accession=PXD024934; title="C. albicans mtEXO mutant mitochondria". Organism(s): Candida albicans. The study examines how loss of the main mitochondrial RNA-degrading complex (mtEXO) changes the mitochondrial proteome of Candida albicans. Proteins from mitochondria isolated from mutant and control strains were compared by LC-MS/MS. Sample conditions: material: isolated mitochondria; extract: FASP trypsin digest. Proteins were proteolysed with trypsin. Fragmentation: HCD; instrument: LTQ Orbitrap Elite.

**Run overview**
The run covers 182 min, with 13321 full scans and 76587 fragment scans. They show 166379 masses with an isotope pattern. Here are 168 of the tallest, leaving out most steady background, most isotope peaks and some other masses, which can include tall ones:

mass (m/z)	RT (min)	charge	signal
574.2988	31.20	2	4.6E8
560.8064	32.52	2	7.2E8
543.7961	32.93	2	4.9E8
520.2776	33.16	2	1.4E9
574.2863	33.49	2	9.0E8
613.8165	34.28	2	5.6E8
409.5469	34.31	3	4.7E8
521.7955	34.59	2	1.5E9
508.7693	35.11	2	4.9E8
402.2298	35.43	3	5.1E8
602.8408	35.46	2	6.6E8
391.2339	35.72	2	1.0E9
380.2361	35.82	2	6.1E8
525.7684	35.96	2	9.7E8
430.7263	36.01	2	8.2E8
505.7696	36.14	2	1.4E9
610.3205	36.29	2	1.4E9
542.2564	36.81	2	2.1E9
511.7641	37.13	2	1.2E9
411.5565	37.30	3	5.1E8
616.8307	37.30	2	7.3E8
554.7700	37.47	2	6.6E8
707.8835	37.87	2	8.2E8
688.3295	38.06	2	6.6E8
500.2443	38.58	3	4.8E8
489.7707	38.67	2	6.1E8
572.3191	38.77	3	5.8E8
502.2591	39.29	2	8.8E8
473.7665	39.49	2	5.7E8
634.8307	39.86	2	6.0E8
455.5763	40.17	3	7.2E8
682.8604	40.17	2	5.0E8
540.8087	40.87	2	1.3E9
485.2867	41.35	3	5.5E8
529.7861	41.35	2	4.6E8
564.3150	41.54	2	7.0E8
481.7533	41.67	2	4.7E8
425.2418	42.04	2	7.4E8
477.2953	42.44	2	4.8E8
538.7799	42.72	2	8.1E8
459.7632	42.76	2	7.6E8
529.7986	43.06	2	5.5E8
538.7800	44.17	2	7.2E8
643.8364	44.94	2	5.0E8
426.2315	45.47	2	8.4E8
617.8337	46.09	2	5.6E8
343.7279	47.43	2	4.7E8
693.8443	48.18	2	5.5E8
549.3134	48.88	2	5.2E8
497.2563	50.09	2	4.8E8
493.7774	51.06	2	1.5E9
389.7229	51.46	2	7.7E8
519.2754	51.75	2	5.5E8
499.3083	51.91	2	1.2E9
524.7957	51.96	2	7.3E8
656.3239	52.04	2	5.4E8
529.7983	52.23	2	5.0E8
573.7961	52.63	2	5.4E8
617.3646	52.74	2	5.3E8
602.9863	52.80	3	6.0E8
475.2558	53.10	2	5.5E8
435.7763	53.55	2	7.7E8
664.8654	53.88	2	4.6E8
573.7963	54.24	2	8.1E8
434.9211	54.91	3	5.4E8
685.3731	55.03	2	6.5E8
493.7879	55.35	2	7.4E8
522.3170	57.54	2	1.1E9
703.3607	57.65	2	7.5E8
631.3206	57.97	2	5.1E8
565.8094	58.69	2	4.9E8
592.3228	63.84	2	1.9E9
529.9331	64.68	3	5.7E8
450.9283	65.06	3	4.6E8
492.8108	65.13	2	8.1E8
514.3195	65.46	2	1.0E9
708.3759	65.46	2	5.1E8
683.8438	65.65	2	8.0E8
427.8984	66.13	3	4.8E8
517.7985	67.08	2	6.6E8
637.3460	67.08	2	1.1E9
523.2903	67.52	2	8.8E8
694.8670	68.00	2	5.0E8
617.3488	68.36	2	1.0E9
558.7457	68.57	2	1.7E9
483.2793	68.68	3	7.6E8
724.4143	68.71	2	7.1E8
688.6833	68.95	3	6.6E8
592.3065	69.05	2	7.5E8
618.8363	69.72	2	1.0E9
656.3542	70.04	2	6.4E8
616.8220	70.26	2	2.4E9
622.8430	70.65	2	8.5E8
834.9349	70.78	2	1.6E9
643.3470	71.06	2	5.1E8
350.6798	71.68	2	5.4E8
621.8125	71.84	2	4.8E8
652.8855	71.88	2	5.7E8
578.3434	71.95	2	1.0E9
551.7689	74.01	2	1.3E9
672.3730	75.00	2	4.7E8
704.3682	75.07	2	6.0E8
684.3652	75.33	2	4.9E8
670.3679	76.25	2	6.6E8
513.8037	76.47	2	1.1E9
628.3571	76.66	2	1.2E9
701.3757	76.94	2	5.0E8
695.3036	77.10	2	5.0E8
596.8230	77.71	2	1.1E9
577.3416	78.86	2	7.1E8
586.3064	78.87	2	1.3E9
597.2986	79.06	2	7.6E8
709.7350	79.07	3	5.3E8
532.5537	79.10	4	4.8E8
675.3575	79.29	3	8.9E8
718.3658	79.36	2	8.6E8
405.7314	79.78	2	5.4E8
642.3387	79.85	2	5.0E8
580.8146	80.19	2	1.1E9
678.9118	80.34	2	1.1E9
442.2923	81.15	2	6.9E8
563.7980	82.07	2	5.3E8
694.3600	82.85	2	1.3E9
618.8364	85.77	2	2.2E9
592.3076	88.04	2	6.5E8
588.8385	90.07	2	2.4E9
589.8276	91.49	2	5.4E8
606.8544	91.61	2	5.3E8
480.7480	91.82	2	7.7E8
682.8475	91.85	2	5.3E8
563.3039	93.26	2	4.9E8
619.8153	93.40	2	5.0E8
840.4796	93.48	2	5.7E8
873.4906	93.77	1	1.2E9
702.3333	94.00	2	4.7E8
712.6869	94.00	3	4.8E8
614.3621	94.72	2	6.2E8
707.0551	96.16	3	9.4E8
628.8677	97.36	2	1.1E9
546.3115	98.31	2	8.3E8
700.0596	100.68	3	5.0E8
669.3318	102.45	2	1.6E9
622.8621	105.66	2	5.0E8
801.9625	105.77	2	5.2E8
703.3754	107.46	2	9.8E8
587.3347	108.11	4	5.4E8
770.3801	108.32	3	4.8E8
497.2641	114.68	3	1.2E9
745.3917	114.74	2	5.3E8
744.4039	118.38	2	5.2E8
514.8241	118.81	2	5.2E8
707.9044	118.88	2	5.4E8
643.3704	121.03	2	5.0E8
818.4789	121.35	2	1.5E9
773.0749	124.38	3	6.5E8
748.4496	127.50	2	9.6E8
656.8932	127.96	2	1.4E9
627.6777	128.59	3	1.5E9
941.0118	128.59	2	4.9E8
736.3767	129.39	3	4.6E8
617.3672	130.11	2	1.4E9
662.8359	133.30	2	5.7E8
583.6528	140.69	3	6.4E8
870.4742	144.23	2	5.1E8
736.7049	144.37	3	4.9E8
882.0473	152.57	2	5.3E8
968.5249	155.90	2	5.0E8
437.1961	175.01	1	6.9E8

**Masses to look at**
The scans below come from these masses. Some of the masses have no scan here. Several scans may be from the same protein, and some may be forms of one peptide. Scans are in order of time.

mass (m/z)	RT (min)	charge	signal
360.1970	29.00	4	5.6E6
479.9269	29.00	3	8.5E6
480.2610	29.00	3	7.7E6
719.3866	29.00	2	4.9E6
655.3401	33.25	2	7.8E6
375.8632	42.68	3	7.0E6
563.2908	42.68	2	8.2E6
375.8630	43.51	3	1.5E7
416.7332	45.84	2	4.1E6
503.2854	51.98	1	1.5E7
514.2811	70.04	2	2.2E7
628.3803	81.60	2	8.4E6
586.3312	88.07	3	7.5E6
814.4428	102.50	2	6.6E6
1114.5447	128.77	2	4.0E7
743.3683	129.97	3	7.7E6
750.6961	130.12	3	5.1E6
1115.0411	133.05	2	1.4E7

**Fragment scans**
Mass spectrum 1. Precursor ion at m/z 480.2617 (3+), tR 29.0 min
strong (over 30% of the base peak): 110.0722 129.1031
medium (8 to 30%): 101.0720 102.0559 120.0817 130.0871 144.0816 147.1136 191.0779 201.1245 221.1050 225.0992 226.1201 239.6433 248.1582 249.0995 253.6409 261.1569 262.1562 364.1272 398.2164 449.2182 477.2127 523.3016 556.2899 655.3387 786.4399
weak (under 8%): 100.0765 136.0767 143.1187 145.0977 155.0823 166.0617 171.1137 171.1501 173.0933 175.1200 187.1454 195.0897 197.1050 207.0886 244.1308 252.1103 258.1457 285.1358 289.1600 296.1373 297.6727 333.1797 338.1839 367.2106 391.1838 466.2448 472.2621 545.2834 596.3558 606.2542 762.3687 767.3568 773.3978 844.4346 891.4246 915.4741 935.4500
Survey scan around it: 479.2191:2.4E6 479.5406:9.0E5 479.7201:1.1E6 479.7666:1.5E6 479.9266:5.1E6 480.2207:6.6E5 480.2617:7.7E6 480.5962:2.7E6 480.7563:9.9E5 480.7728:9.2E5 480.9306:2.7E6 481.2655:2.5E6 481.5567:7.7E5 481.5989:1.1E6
What it could be:
1) KGISHAAEVFHNK as its M+1 isotope (99%)
Source protein: Proteasome assembly chaperone 2 (CAALFM_C207220WA, A0A1D8PHU2)
Annotation: 147.11: y1, 261.16: y2, 398.22: y3, 545.28: y4, 773.40: y6, 844.43: y7, 915.47: y8, 655.34: y12²⁺, 523.30: b5, 262.16: b5²⁺, 297.67: b6²⁺, 129.10: y1-H2O, 130.09: y1-NH3, 244.13: y2-NH3, 253.64: b5-NH3²⁺, 289.16: b6-NH3²⁺, 258.15: internal GIS, 296.14: internal SHA, 338.18: internal ISH, 102.06: immonium E, 110.07: immonium H, 120.08: immonium F

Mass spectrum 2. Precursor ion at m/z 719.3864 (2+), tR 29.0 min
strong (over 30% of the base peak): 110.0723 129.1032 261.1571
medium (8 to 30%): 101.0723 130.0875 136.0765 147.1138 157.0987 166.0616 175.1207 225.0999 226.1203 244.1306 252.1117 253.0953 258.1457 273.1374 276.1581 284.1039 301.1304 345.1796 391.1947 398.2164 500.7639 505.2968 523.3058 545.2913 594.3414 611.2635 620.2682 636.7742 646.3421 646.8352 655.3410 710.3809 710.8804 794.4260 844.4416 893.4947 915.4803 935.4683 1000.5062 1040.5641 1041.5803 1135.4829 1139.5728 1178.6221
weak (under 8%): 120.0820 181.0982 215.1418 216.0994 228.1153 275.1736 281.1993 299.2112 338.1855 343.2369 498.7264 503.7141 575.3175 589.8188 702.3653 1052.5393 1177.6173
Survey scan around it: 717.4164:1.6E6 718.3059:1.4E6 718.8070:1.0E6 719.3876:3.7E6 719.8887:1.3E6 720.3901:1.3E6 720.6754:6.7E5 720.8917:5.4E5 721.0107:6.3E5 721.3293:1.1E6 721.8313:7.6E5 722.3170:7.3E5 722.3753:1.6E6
What it could be:
1) KGISHAAEVFHNK (99%)
Source protein: Proteasome assembly chaperone 2 (CAALFM_C207220WA, A0A1D8PHU2)
Annotation: 147.11: y1, 261.16: y2, 398.22: y3, 545.29: y4, 844.44: y7, 915.48: y8, 1052.54: y9, 1139.57: y10, 655.34: y12²⁺, 299.21: b3, 523.31: b5, 594.34: b6, 794.43: b8, 893.49: b9, 1040.56: b10, 1177.62: b11, 646.34: b12²⁺, 129.10: y1-H2O, 130.09: y1-NH3, 244.13: y2-NH3, 646.84: y12-NH3²⁺, 281.20: b3-H2O, 505.30: b5-H2O, 710.38: precursor-H2O²⁺, 710.88: precursor-NH3²⁺, 225.10: internal SH, 252.11: internal HN, 258.15: internal GIS, 338.19: internal ISH, 110.07: immonium H, 120.08: immonium F, 1178.62: b11 M+1

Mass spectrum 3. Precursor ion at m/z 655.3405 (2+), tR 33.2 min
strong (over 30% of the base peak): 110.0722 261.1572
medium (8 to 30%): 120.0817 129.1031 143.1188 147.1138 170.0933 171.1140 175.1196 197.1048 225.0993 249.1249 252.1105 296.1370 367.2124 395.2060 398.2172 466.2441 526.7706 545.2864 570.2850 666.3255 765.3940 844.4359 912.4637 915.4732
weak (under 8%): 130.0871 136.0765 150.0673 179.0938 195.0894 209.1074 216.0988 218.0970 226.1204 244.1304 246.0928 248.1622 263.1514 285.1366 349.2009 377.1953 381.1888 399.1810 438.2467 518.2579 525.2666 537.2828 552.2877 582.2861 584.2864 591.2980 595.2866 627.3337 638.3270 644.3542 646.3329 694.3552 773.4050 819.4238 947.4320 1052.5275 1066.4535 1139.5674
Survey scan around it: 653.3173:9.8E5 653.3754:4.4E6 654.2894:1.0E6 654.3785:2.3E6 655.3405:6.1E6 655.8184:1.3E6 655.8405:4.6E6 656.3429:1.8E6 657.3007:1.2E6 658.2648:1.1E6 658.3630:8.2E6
Compared with scan 2, the neutral mass is about 128.09 Da lighter. The peaks in common include scan 2's y1, y2, y3, y4, y7, y8, y9 and y10. Shifted by that mass: scan 2's b3 to 171.11 (b2 here), b5 to 395.21 (b4 here), b6 to 466.24 (b5 here), b8 to 666.33 (b7 here), b9 to 765.39 (b8 here).
What it could be:
1) GISHAAEVFHNK (99%)
Source protein: Proteasome assembly chaperone 2 (CAALFM_C207220WA, A0A1D8PHU2)
Annotation: 147.11: y1, 261.16: y2, 398.22: y3, 545.29: y4, 644.35: y5, 773.41: y6, 844.44: y7, 915.47: y8, 1052.53: y9, 526.77: y9²⁺, 1139.57: y10, 570.29: y10²⁺, 171.11: b2, 395.21: b4, 466.24: b5, 537.28: b6, 666.33: b7, 765.39: b8, 912.46: b9, 525.27: b10²⁺, 582.29: b11²⁺, 129.10: y1-H2O, 130.09: y1-NH3, 244.13: y2-NH3, 381.19: y3-NH3, 627.33: y5-NH3, 518.26: y9-NH3²⁺, 377.20: b4-H2O, 143.12: a2, 367.21: a4, 438.25: a5, 638.33: a7, 646.33: precursor-H2O²⁺, 197.10: internal SH-CO, 225.10: internal SH, 252.11: internal HN, 285.14: internal FH, 296.14: internal SHA, 399.18: internal FHN, 110.07: immonium H, 120.08: immonium F

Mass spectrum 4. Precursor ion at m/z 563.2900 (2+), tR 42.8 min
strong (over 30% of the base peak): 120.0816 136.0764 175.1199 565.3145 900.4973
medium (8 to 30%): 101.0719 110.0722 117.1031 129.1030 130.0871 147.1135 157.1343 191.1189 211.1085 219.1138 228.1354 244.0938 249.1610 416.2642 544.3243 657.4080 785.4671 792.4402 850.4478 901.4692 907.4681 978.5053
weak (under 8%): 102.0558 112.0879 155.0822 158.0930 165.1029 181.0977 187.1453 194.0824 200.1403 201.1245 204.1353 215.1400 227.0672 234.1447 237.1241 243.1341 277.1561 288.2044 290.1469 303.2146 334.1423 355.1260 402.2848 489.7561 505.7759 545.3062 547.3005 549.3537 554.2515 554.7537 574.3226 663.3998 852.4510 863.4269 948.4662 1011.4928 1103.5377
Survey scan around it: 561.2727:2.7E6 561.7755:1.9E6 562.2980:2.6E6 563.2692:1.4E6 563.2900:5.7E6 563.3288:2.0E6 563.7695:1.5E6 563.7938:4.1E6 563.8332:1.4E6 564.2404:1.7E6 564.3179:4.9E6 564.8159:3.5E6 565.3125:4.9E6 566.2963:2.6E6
What it could be:
1) FADENFVKR (99%)
Source protein: Peptidyl-prolyl cis-trans isomerase (CYP1, P22011)
Annotation: 175.12: y1, 303.21: y2, 402.28: y3, 549.35: y4, 663.40: y5, 792.44: y6, 907.47: y7, 978.51: y8, 489.76: y8²⁺, 219.11: b2, 334.14: b3, 158.09: y1-NH3, 191.12: a2, 102.06: immonium E, 112.09: immonium R-NH3, 120.08: immonium F

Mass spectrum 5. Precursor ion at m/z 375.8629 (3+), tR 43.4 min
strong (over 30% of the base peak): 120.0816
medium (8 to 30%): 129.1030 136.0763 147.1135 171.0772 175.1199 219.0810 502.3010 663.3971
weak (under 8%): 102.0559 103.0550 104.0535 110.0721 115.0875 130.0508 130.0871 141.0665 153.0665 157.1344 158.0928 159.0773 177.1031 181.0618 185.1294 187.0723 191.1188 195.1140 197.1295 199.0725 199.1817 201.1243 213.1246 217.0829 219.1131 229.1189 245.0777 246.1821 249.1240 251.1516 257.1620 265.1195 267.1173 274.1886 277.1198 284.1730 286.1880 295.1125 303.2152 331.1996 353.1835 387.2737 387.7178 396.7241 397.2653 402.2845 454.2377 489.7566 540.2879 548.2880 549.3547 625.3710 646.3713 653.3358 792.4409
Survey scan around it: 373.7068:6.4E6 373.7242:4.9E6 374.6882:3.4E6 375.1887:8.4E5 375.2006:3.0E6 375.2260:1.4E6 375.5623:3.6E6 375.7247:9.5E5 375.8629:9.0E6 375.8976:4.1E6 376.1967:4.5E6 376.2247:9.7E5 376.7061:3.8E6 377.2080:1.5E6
Same neutral mass as scan 4, at another charge. Recurring here: scan 4's b2, y1, y2, y3, y4, y5, y6 and y8²⁺.
What it could be:
1) FADENFVKR (99%)
Source protein: Peptidyl-prolyl cis-trans isomerase (CYP1, P22011)
Annotation: 175.12: y1, 303.22: y2, 402.28: y3, 549.35: y4, 663.40: y5, 792.44: y6, 396.72: y6²⁺, 454.24: y7²⁺, 489.76: y8²⁺, 219.11: b2, 158.09: y1-NH3, 286.19: y2-NH3, 646.37: y5-NH3, 387.72: y6-H2O²⁺, 191.12: a2, 159.08: internal AD-CO, 187.07: internal AD, 217.08: internal DE-CO, 245.08: internal DE, 102.06: immonium E, 120.08: immonium F

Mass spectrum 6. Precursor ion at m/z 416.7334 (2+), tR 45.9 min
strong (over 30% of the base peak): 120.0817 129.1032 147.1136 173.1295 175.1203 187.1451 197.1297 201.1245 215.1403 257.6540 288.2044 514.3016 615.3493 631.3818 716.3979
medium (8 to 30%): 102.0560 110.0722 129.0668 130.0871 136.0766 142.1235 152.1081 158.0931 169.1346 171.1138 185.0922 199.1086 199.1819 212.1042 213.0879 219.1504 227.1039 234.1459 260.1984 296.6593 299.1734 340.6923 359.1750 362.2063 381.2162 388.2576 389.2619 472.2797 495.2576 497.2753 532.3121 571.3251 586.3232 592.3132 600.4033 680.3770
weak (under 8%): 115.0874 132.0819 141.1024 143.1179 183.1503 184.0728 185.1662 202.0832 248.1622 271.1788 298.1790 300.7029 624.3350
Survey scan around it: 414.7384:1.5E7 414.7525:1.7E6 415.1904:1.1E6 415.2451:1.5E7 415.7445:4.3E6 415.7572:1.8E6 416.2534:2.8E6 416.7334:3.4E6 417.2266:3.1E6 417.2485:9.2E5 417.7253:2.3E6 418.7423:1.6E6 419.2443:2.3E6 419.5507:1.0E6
What it could be:
1) VFNPDLK (95%)
Source protein: Proteasome assembly chaperone 2 (CAALFM_C207220WA, A0A1D8PHU2)
Annotation: 147.11: y1, 260.20: y2, 472.28: y4, 586.32: y5, 129.10: y1-H2O, 130.09: y1-NH3, 219.15: a2, 120.08: immonium F

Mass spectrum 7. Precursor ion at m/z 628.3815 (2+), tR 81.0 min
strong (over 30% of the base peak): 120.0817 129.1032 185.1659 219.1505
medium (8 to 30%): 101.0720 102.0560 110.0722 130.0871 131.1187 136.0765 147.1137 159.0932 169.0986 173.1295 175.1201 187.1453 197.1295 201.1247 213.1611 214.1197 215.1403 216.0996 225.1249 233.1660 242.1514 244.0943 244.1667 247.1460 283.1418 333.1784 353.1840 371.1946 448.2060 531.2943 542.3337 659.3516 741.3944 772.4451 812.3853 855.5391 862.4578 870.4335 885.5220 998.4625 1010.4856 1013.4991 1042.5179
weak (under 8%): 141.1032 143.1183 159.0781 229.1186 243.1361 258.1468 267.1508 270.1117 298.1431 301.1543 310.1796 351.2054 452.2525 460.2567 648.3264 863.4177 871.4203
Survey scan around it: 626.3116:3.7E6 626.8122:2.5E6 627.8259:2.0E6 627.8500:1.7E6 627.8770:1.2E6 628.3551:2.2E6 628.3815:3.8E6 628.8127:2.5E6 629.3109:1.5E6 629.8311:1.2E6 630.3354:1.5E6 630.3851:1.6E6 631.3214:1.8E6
What it could be:
1) VNSVLSLPAVQK as its M+1 isotope (80%)
Source protein: Proteasome assembly chaperone 2 (CAALFM_C207220WA, A0A1D8PHU2), if the peptide is right
Annotation: 147.11: y1, 542.33: y5, 855.54: y8, 214.12: b2, 301.15: b3, 129.10: y1-H2O, 130.09: y1-NH3, 258.15: y2-NH3, 283.14: b3-H2O, 101.07: immonium Q

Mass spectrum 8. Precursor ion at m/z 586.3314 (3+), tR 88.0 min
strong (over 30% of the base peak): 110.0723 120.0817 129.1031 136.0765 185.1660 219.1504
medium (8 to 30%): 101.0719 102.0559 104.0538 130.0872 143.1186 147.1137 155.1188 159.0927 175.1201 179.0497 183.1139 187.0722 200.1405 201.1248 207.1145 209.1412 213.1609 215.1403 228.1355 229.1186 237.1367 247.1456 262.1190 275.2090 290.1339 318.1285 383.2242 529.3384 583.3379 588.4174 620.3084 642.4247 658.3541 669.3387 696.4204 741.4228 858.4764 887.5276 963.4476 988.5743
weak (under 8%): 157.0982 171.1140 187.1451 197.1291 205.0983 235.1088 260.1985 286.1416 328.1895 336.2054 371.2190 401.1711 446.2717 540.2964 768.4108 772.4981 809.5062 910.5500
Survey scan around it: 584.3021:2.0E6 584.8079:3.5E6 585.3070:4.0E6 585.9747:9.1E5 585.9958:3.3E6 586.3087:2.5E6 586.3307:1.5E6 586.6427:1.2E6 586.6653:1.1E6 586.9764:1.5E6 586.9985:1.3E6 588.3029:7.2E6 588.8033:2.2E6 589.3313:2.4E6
What it could be:
1) HVVFGEVTDGLDIVKK as its M+1 isotope (99%)
Source protein: Peptidyl-prolyl cis-trans isomerase (CYP1, P22011)
Annotation: 147.11: y1, 275.21: y2, 772.50: y7, 887.53: y8, 988.57: y9, 237.14: b2, 336.21: b3, 540.30: b5, 669.34: b6, 768.41: b7, 129.10: y1-H2O, 130.09: y1-NH3, 209.14: a2, 286.14: internal GEV, 328.19: internal DIV, 401.17: internal DGLD, 102.06: immonium E, 110.07: immonium H, 120.08: immonium F

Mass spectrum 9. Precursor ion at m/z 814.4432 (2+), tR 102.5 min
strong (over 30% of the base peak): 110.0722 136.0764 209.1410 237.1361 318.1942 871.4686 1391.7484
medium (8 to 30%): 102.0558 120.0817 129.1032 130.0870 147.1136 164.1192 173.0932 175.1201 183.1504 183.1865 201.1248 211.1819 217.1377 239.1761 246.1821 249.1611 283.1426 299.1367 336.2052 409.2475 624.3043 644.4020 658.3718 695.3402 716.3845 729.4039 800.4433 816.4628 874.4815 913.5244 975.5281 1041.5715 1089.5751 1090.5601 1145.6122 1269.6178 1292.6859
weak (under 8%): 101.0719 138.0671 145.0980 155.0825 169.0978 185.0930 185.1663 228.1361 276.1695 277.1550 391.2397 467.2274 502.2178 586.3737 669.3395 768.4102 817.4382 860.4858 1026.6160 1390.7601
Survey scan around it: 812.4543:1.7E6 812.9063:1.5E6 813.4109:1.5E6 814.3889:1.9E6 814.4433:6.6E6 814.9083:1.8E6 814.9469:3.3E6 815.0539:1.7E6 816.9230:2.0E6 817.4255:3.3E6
What it could be:
1) HVVFGEVTDGLDIVK (99%)
Source protein: Peptidyl-prolyl cis-trans isomerase (CYP1, P22011)
Annotation: 147.11: y1, 246.18: y2, 644.40: y6, 860.49: y8, 1145.61: y11, 1292.69: y12, 1391.75: y13, 237.14: b2, 336.21: b3, 669.34: b6, 768.41: b7, 1269.62: b12, 129.10: y1-H2O, 130.09: y1-NH3, 318.19: b3-H2O, 209.14: a2, 201.12: internal VT, 102.06: immonium E, 110.07: immonium H, 120.08: immonium F

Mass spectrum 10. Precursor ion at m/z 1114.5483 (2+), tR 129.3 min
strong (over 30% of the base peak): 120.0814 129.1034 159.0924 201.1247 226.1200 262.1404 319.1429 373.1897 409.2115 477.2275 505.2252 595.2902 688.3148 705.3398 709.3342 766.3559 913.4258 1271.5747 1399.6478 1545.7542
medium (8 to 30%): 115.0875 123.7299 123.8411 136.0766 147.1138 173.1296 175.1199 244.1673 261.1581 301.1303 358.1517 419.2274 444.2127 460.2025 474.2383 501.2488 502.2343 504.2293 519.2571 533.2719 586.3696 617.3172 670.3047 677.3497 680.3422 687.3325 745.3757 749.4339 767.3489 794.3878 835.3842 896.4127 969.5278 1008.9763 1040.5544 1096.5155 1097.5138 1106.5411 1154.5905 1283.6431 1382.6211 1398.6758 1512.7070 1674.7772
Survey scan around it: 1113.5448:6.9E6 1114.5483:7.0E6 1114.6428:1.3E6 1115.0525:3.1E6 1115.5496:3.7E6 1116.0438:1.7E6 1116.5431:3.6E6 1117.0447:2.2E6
What it could be:
1) VIPQFMLQGGDFTNFNGTGGK (90%)
Source protein: Peptidyl-prolyl cis-trans isomerase (CYP1, P22011)
Annotation: 147.11: y1, 261.16: y3, 419.23: y5, 533.27: y6, 680.34: y7, 794.39: y8, 1271.57: y13, 1399.65: y14, 1512.71: y15, 129.10: y1-H2O, 1382.62: y14-NH3, 120.08: immonium F

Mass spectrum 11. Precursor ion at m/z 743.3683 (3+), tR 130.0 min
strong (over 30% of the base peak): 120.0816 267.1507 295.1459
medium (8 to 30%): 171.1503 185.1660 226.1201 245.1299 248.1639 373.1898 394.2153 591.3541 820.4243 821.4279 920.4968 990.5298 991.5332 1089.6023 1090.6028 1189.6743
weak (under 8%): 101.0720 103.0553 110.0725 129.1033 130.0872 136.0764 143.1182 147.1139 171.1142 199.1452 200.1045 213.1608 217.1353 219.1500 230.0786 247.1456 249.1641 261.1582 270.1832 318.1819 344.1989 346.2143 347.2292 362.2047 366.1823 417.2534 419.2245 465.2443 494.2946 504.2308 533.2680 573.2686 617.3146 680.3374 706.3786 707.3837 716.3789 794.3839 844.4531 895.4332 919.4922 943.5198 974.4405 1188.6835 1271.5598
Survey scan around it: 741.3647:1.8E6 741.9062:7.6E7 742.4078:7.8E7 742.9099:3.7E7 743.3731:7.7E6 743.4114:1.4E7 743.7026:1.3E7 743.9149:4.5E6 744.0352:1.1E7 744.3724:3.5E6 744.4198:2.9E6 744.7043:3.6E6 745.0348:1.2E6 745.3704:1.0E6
The same neutral mass as scan 10, in a different charge state. The peaks in common include scan 10's y1, y3, y5, y6, y7, y8 and y13.
What it could be:
1) VIPQFMLQGGDFTNFNGTGGK (99%)
Source protein: Peptidyl-prolyl cis-trans isomerase (CYP1, P22011)
Annotation: 147.11: y1, 261.16: y3, 362.20: y4, 419.22: y5, 533.27: y6, 680.34: y7, 794.38: y8, 895.43: y9, 1271.56: y13, 213.16: b2, 716.38: b6, 129.10: y1-H2O, 130.09: y1-NH3, 344.20: y4-H2O, 185.17: a2, 230.08: internal GGD, 373.19: internal PQF, 504.23: internal PQFM, 617.31: internal PQFML, 101.07: immonium Q, 120.08: immonium F
Likely interfering peptide: FFVVAVNDPFVTK, 2+, precursor 741.91. Ions: 295.15: b2, 347.23: y3, 394.22: b3, 591.35: y5, 706.38: y6, 820.42: y7, 919.49: y8, 990.53: y9, 1089.60: y10

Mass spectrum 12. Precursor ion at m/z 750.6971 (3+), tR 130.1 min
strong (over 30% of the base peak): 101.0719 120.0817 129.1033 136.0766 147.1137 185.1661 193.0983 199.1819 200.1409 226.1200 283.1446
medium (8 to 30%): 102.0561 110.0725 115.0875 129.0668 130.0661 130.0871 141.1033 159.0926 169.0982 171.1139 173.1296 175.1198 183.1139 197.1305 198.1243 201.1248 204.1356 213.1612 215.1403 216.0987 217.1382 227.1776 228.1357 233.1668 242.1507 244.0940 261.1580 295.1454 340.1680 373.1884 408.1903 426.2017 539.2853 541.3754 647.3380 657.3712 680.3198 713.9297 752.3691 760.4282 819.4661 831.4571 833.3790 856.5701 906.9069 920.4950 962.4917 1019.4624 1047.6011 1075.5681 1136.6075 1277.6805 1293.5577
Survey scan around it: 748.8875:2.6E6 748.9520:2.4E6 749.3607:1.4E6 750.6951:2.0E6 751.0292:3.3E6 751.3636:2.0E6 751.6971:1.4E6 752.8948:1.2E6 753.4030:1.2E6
What it could be:
1) VIPQFMLQGGDFTNFNGTGGK with a sodium ion in place of a proton (+21.982 Da) (unlocalised) (40%)
Source protein: Peptidyl-prolyl cis-trans isomerase (CYP1, P22011), if the peptide is right
Annotation: 147.11: y1, 204.14: y2, 261.16: y3, 1293.56: y13, 833.38: y16²⁺, 906.91: y17²⁺, 1019.46: y19²⁺, 213.16: b2, 129.10: y1-H2O, 130.09: y1-NH3, 185.17: a2, 216.10: internal GTG, 373.19: internal PQF, 101.07: immonium Q, 120.08: immonium F

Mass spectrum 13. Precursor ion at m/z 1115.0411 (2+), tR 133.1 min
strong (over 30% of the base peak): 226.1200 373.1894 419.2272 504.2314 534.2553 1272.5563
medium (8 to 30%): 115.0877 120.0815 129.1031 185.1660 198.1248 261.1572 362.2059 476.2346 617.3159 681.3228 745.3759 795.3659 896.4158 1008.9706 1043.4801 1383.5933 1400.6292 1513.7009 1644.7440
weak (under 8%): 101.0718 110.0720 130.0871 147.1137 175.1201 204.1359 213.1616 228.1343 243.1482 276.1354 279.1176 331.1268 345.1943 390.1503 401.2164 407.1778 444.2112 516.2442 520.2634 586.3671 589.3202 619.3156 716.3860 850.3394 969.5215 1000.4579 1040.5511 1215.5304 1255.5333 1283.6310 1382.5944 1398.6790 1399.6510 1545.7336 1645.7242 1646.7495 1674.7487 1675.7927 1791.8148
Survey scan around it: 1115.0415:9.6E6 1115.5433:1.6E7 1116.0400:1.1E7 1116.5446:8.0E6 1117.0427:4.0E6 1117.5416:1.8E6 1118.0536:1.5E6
Relative to scan 11, the neutral mass is about 0.98 Da heavier. Shared peaks include scan 11's b2, b6, y1, y3, y4 and y5. Moved by the same mass: scan 11's y6 to 534.26, y7 to 681.32, y8 to 795.37, y9 to 896.42, y13 to 1272.56.
What it could be:
1) VIPQFMLQGGDFTNFN(+0.98)GTGGK (99%)
Source protein: Peptidyl-prolyl cis-trans isomerase (CYP1, P22011)
Annotation: 147.11: y1, 204.14: y2, 261.16: y3, 362.21: y4, 419.23: y5, 534.26: y6, 681.32: y7, 795.37: y8, 896.42: y9, 1043.48: y10, 1215.53: y12, 1272.56: y13, 1400.63: y14, 1513.70: y15, 1644.74: y16, 1791.81: y17, 1008.97: y19²⁺, 213.16: b2, 716.39: b6, 129.10: y1-H2O, 130.09: y1-NH3, 243.15: y3-H2O, 401.22: y5-H2O, 516.24: y6-H2O, 1255.53: y13-NH3, 1382.59: y14-H2O, 1383.59: y14-NH3, 1000.46: y19-NH3²⁺, 185.17: a2, 198.12: internal PQ-CO, 226.12: internal PQ, 276.14: internal QF, 279.12: internal FM, 331.13: internal N(+0.98)GTG, 373.19: internal PQF, 407.18: internal QFM, 504.23: internal PQFM, 520.26: internal QFML, 617.32: internal PQFML, 745.38: internal PQFMLQ, 101.07: immonium Q, 120.08: immonium F

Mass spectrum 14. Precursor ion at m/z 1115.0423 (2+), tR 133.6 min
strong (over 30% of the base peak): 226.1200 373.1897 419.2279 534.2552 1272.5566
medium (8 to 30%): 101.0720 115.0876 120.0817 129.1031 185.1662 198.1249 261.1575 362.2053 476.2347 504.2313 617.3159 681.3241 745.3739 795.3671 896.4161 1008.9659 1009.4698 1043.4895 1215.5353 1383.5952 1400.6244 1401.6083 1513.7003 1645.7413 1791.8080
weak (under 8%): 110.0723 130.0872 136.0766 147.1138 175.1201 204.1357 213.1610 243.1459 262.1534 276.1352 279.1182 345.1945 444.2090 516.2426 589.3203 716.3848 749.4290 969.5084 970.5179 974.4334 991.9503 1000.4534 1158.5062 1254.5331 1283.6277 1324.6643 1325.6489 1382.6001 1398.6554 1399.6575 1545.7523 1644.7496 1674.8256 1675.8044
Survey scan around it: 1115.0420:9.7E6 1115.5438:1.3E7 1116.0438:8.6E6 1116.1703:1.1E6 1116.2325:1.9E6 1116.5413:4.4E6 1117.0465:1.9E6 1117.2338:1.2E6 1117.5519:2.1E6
The same precursor as scan 13. Recurring here: scan 13's y10, y12, y13, y14, y15, y16, y17 and y19²⁺.
What it could be:
1) VIPQFMLQGGDFTNFN(+0.98)GTGGK (99%)
Source protein: Peptidyl-prolyl cis-trans isomerase (CYP1, P22011)
Annotation: 147.11: y1, 204.14: y2, 261.16: y3, 362.21: y4, 419.23: y5, 534.26: y6, 681.32: y7, 795.37: y8, 896.42: y9, 1043.49: y10, 1158.51: y11, 1215.54: y12, 1272.56: y13, 1400.62: y14, 1513.70: y15, 1644.75: y16, 1791.81: y17, 1008.97: y19²⁺, 213.16: b2, 716.38: b6, 129.10: y1-H2O, 130.09: y1-NH3, 243.15: y3-H2O, 516.24: y6-H2O, 1382.60: y14-H2O, 1383.60: y14-NH3, 1000.45: y19-NH3²⁺, 185.17: a2, 198.12: internal PQ-CO, 226.12: internal PQ, 276.14: internal QF, 279.12: internal FM, 373.19: internal PQF, 504.23: internal PQFM, 617.32: internal PQFML, 745.37: internal PQFMLQ, 101.07: immonium Q, 120.08: immonium F, 1009.47: y19²⁺ M+1, 1645.74: y16 M+1

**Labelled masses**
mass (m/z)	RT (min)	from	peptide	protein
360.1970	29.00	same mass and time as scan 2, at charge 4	KGISHAAEVFHNK	Proteasome assembly chaperone 2 (A0A1D8PHU2)
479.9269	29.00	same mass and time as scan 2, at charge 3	KGISHAAEVFHNK	Proteasome assembly chaperone 2 (A0A1D8PHU2)
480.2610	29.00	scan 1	KGISHAAEVFHNK as its M+1 isotope	Proteasome assembly chaperone 2 (A0A1D8PHU2)
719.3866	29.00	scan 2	KGISHAAEVFHNK	Proteasome assembly chaperone 2 (A0A1D8PHU2)
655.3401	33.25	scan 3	GISHAAEVFHNK	Proteasome assembly chaperone 2 (A0A1D8PHU2)
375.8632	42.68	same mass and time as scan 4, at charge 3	FADENFVKR	CYP1
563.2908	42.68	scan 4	FADENFVKR	CYP1
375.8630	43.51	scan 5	FADENFVKR	CYP1
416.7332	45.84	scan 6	VFNPDLK	Proteasome assembly chaperone 2 (A0A1D8PHU2)
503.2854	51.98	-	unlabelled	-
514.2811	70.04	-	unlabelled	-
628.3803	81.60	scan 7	VNSVLSLPAVQK as its M+1 isotope (uncertain)	Proteasome assembly chaperone 2 (A0A1D8PHU2), if the peptide is right
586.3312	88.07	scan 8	HVVFGEVTDGLDIVKK as its M+1 isotope	CYP1
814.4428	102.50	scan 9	HVVFGEVTDGLDIVK	CYP1
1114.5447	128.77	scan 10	VIPQFMLQGGDFTNFNGTGGK	CYP1
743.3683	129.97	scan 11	VIPQFMLQGGDFTNFNGTGGK	CYP1
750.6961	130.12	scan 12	VIPQFMLQGGDFTNFNGTGGK, carrying a sodium ion in place of a proton (+21.982 Da) at an undetermined site (only a guess)	CYP1, if the peptide is right
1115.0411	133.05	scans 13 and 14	VIPQFMLQGGDFTNFN(+0.98)GTGGK	CYP1

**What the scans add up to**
- Scans 1, 2, 3 and 6: 3 peptides of Proteasome assembly chaperone 2 (CAALFM_C207220WA, A0A1D8PHU2). These scans cover residues 12-18 and 72-84 of its 264 residues. Scan 7 may belong here too.
- Scans 4, 5, 8, 9, 10, 11, 13 and 14: 4 peptides of Peptidyl-prolyl cis-trans isomerase (CYP1, P22011). These scans cover residues 54-74, 81-89 and 124-139 of its 162 residues. Scan 12 may belong here too.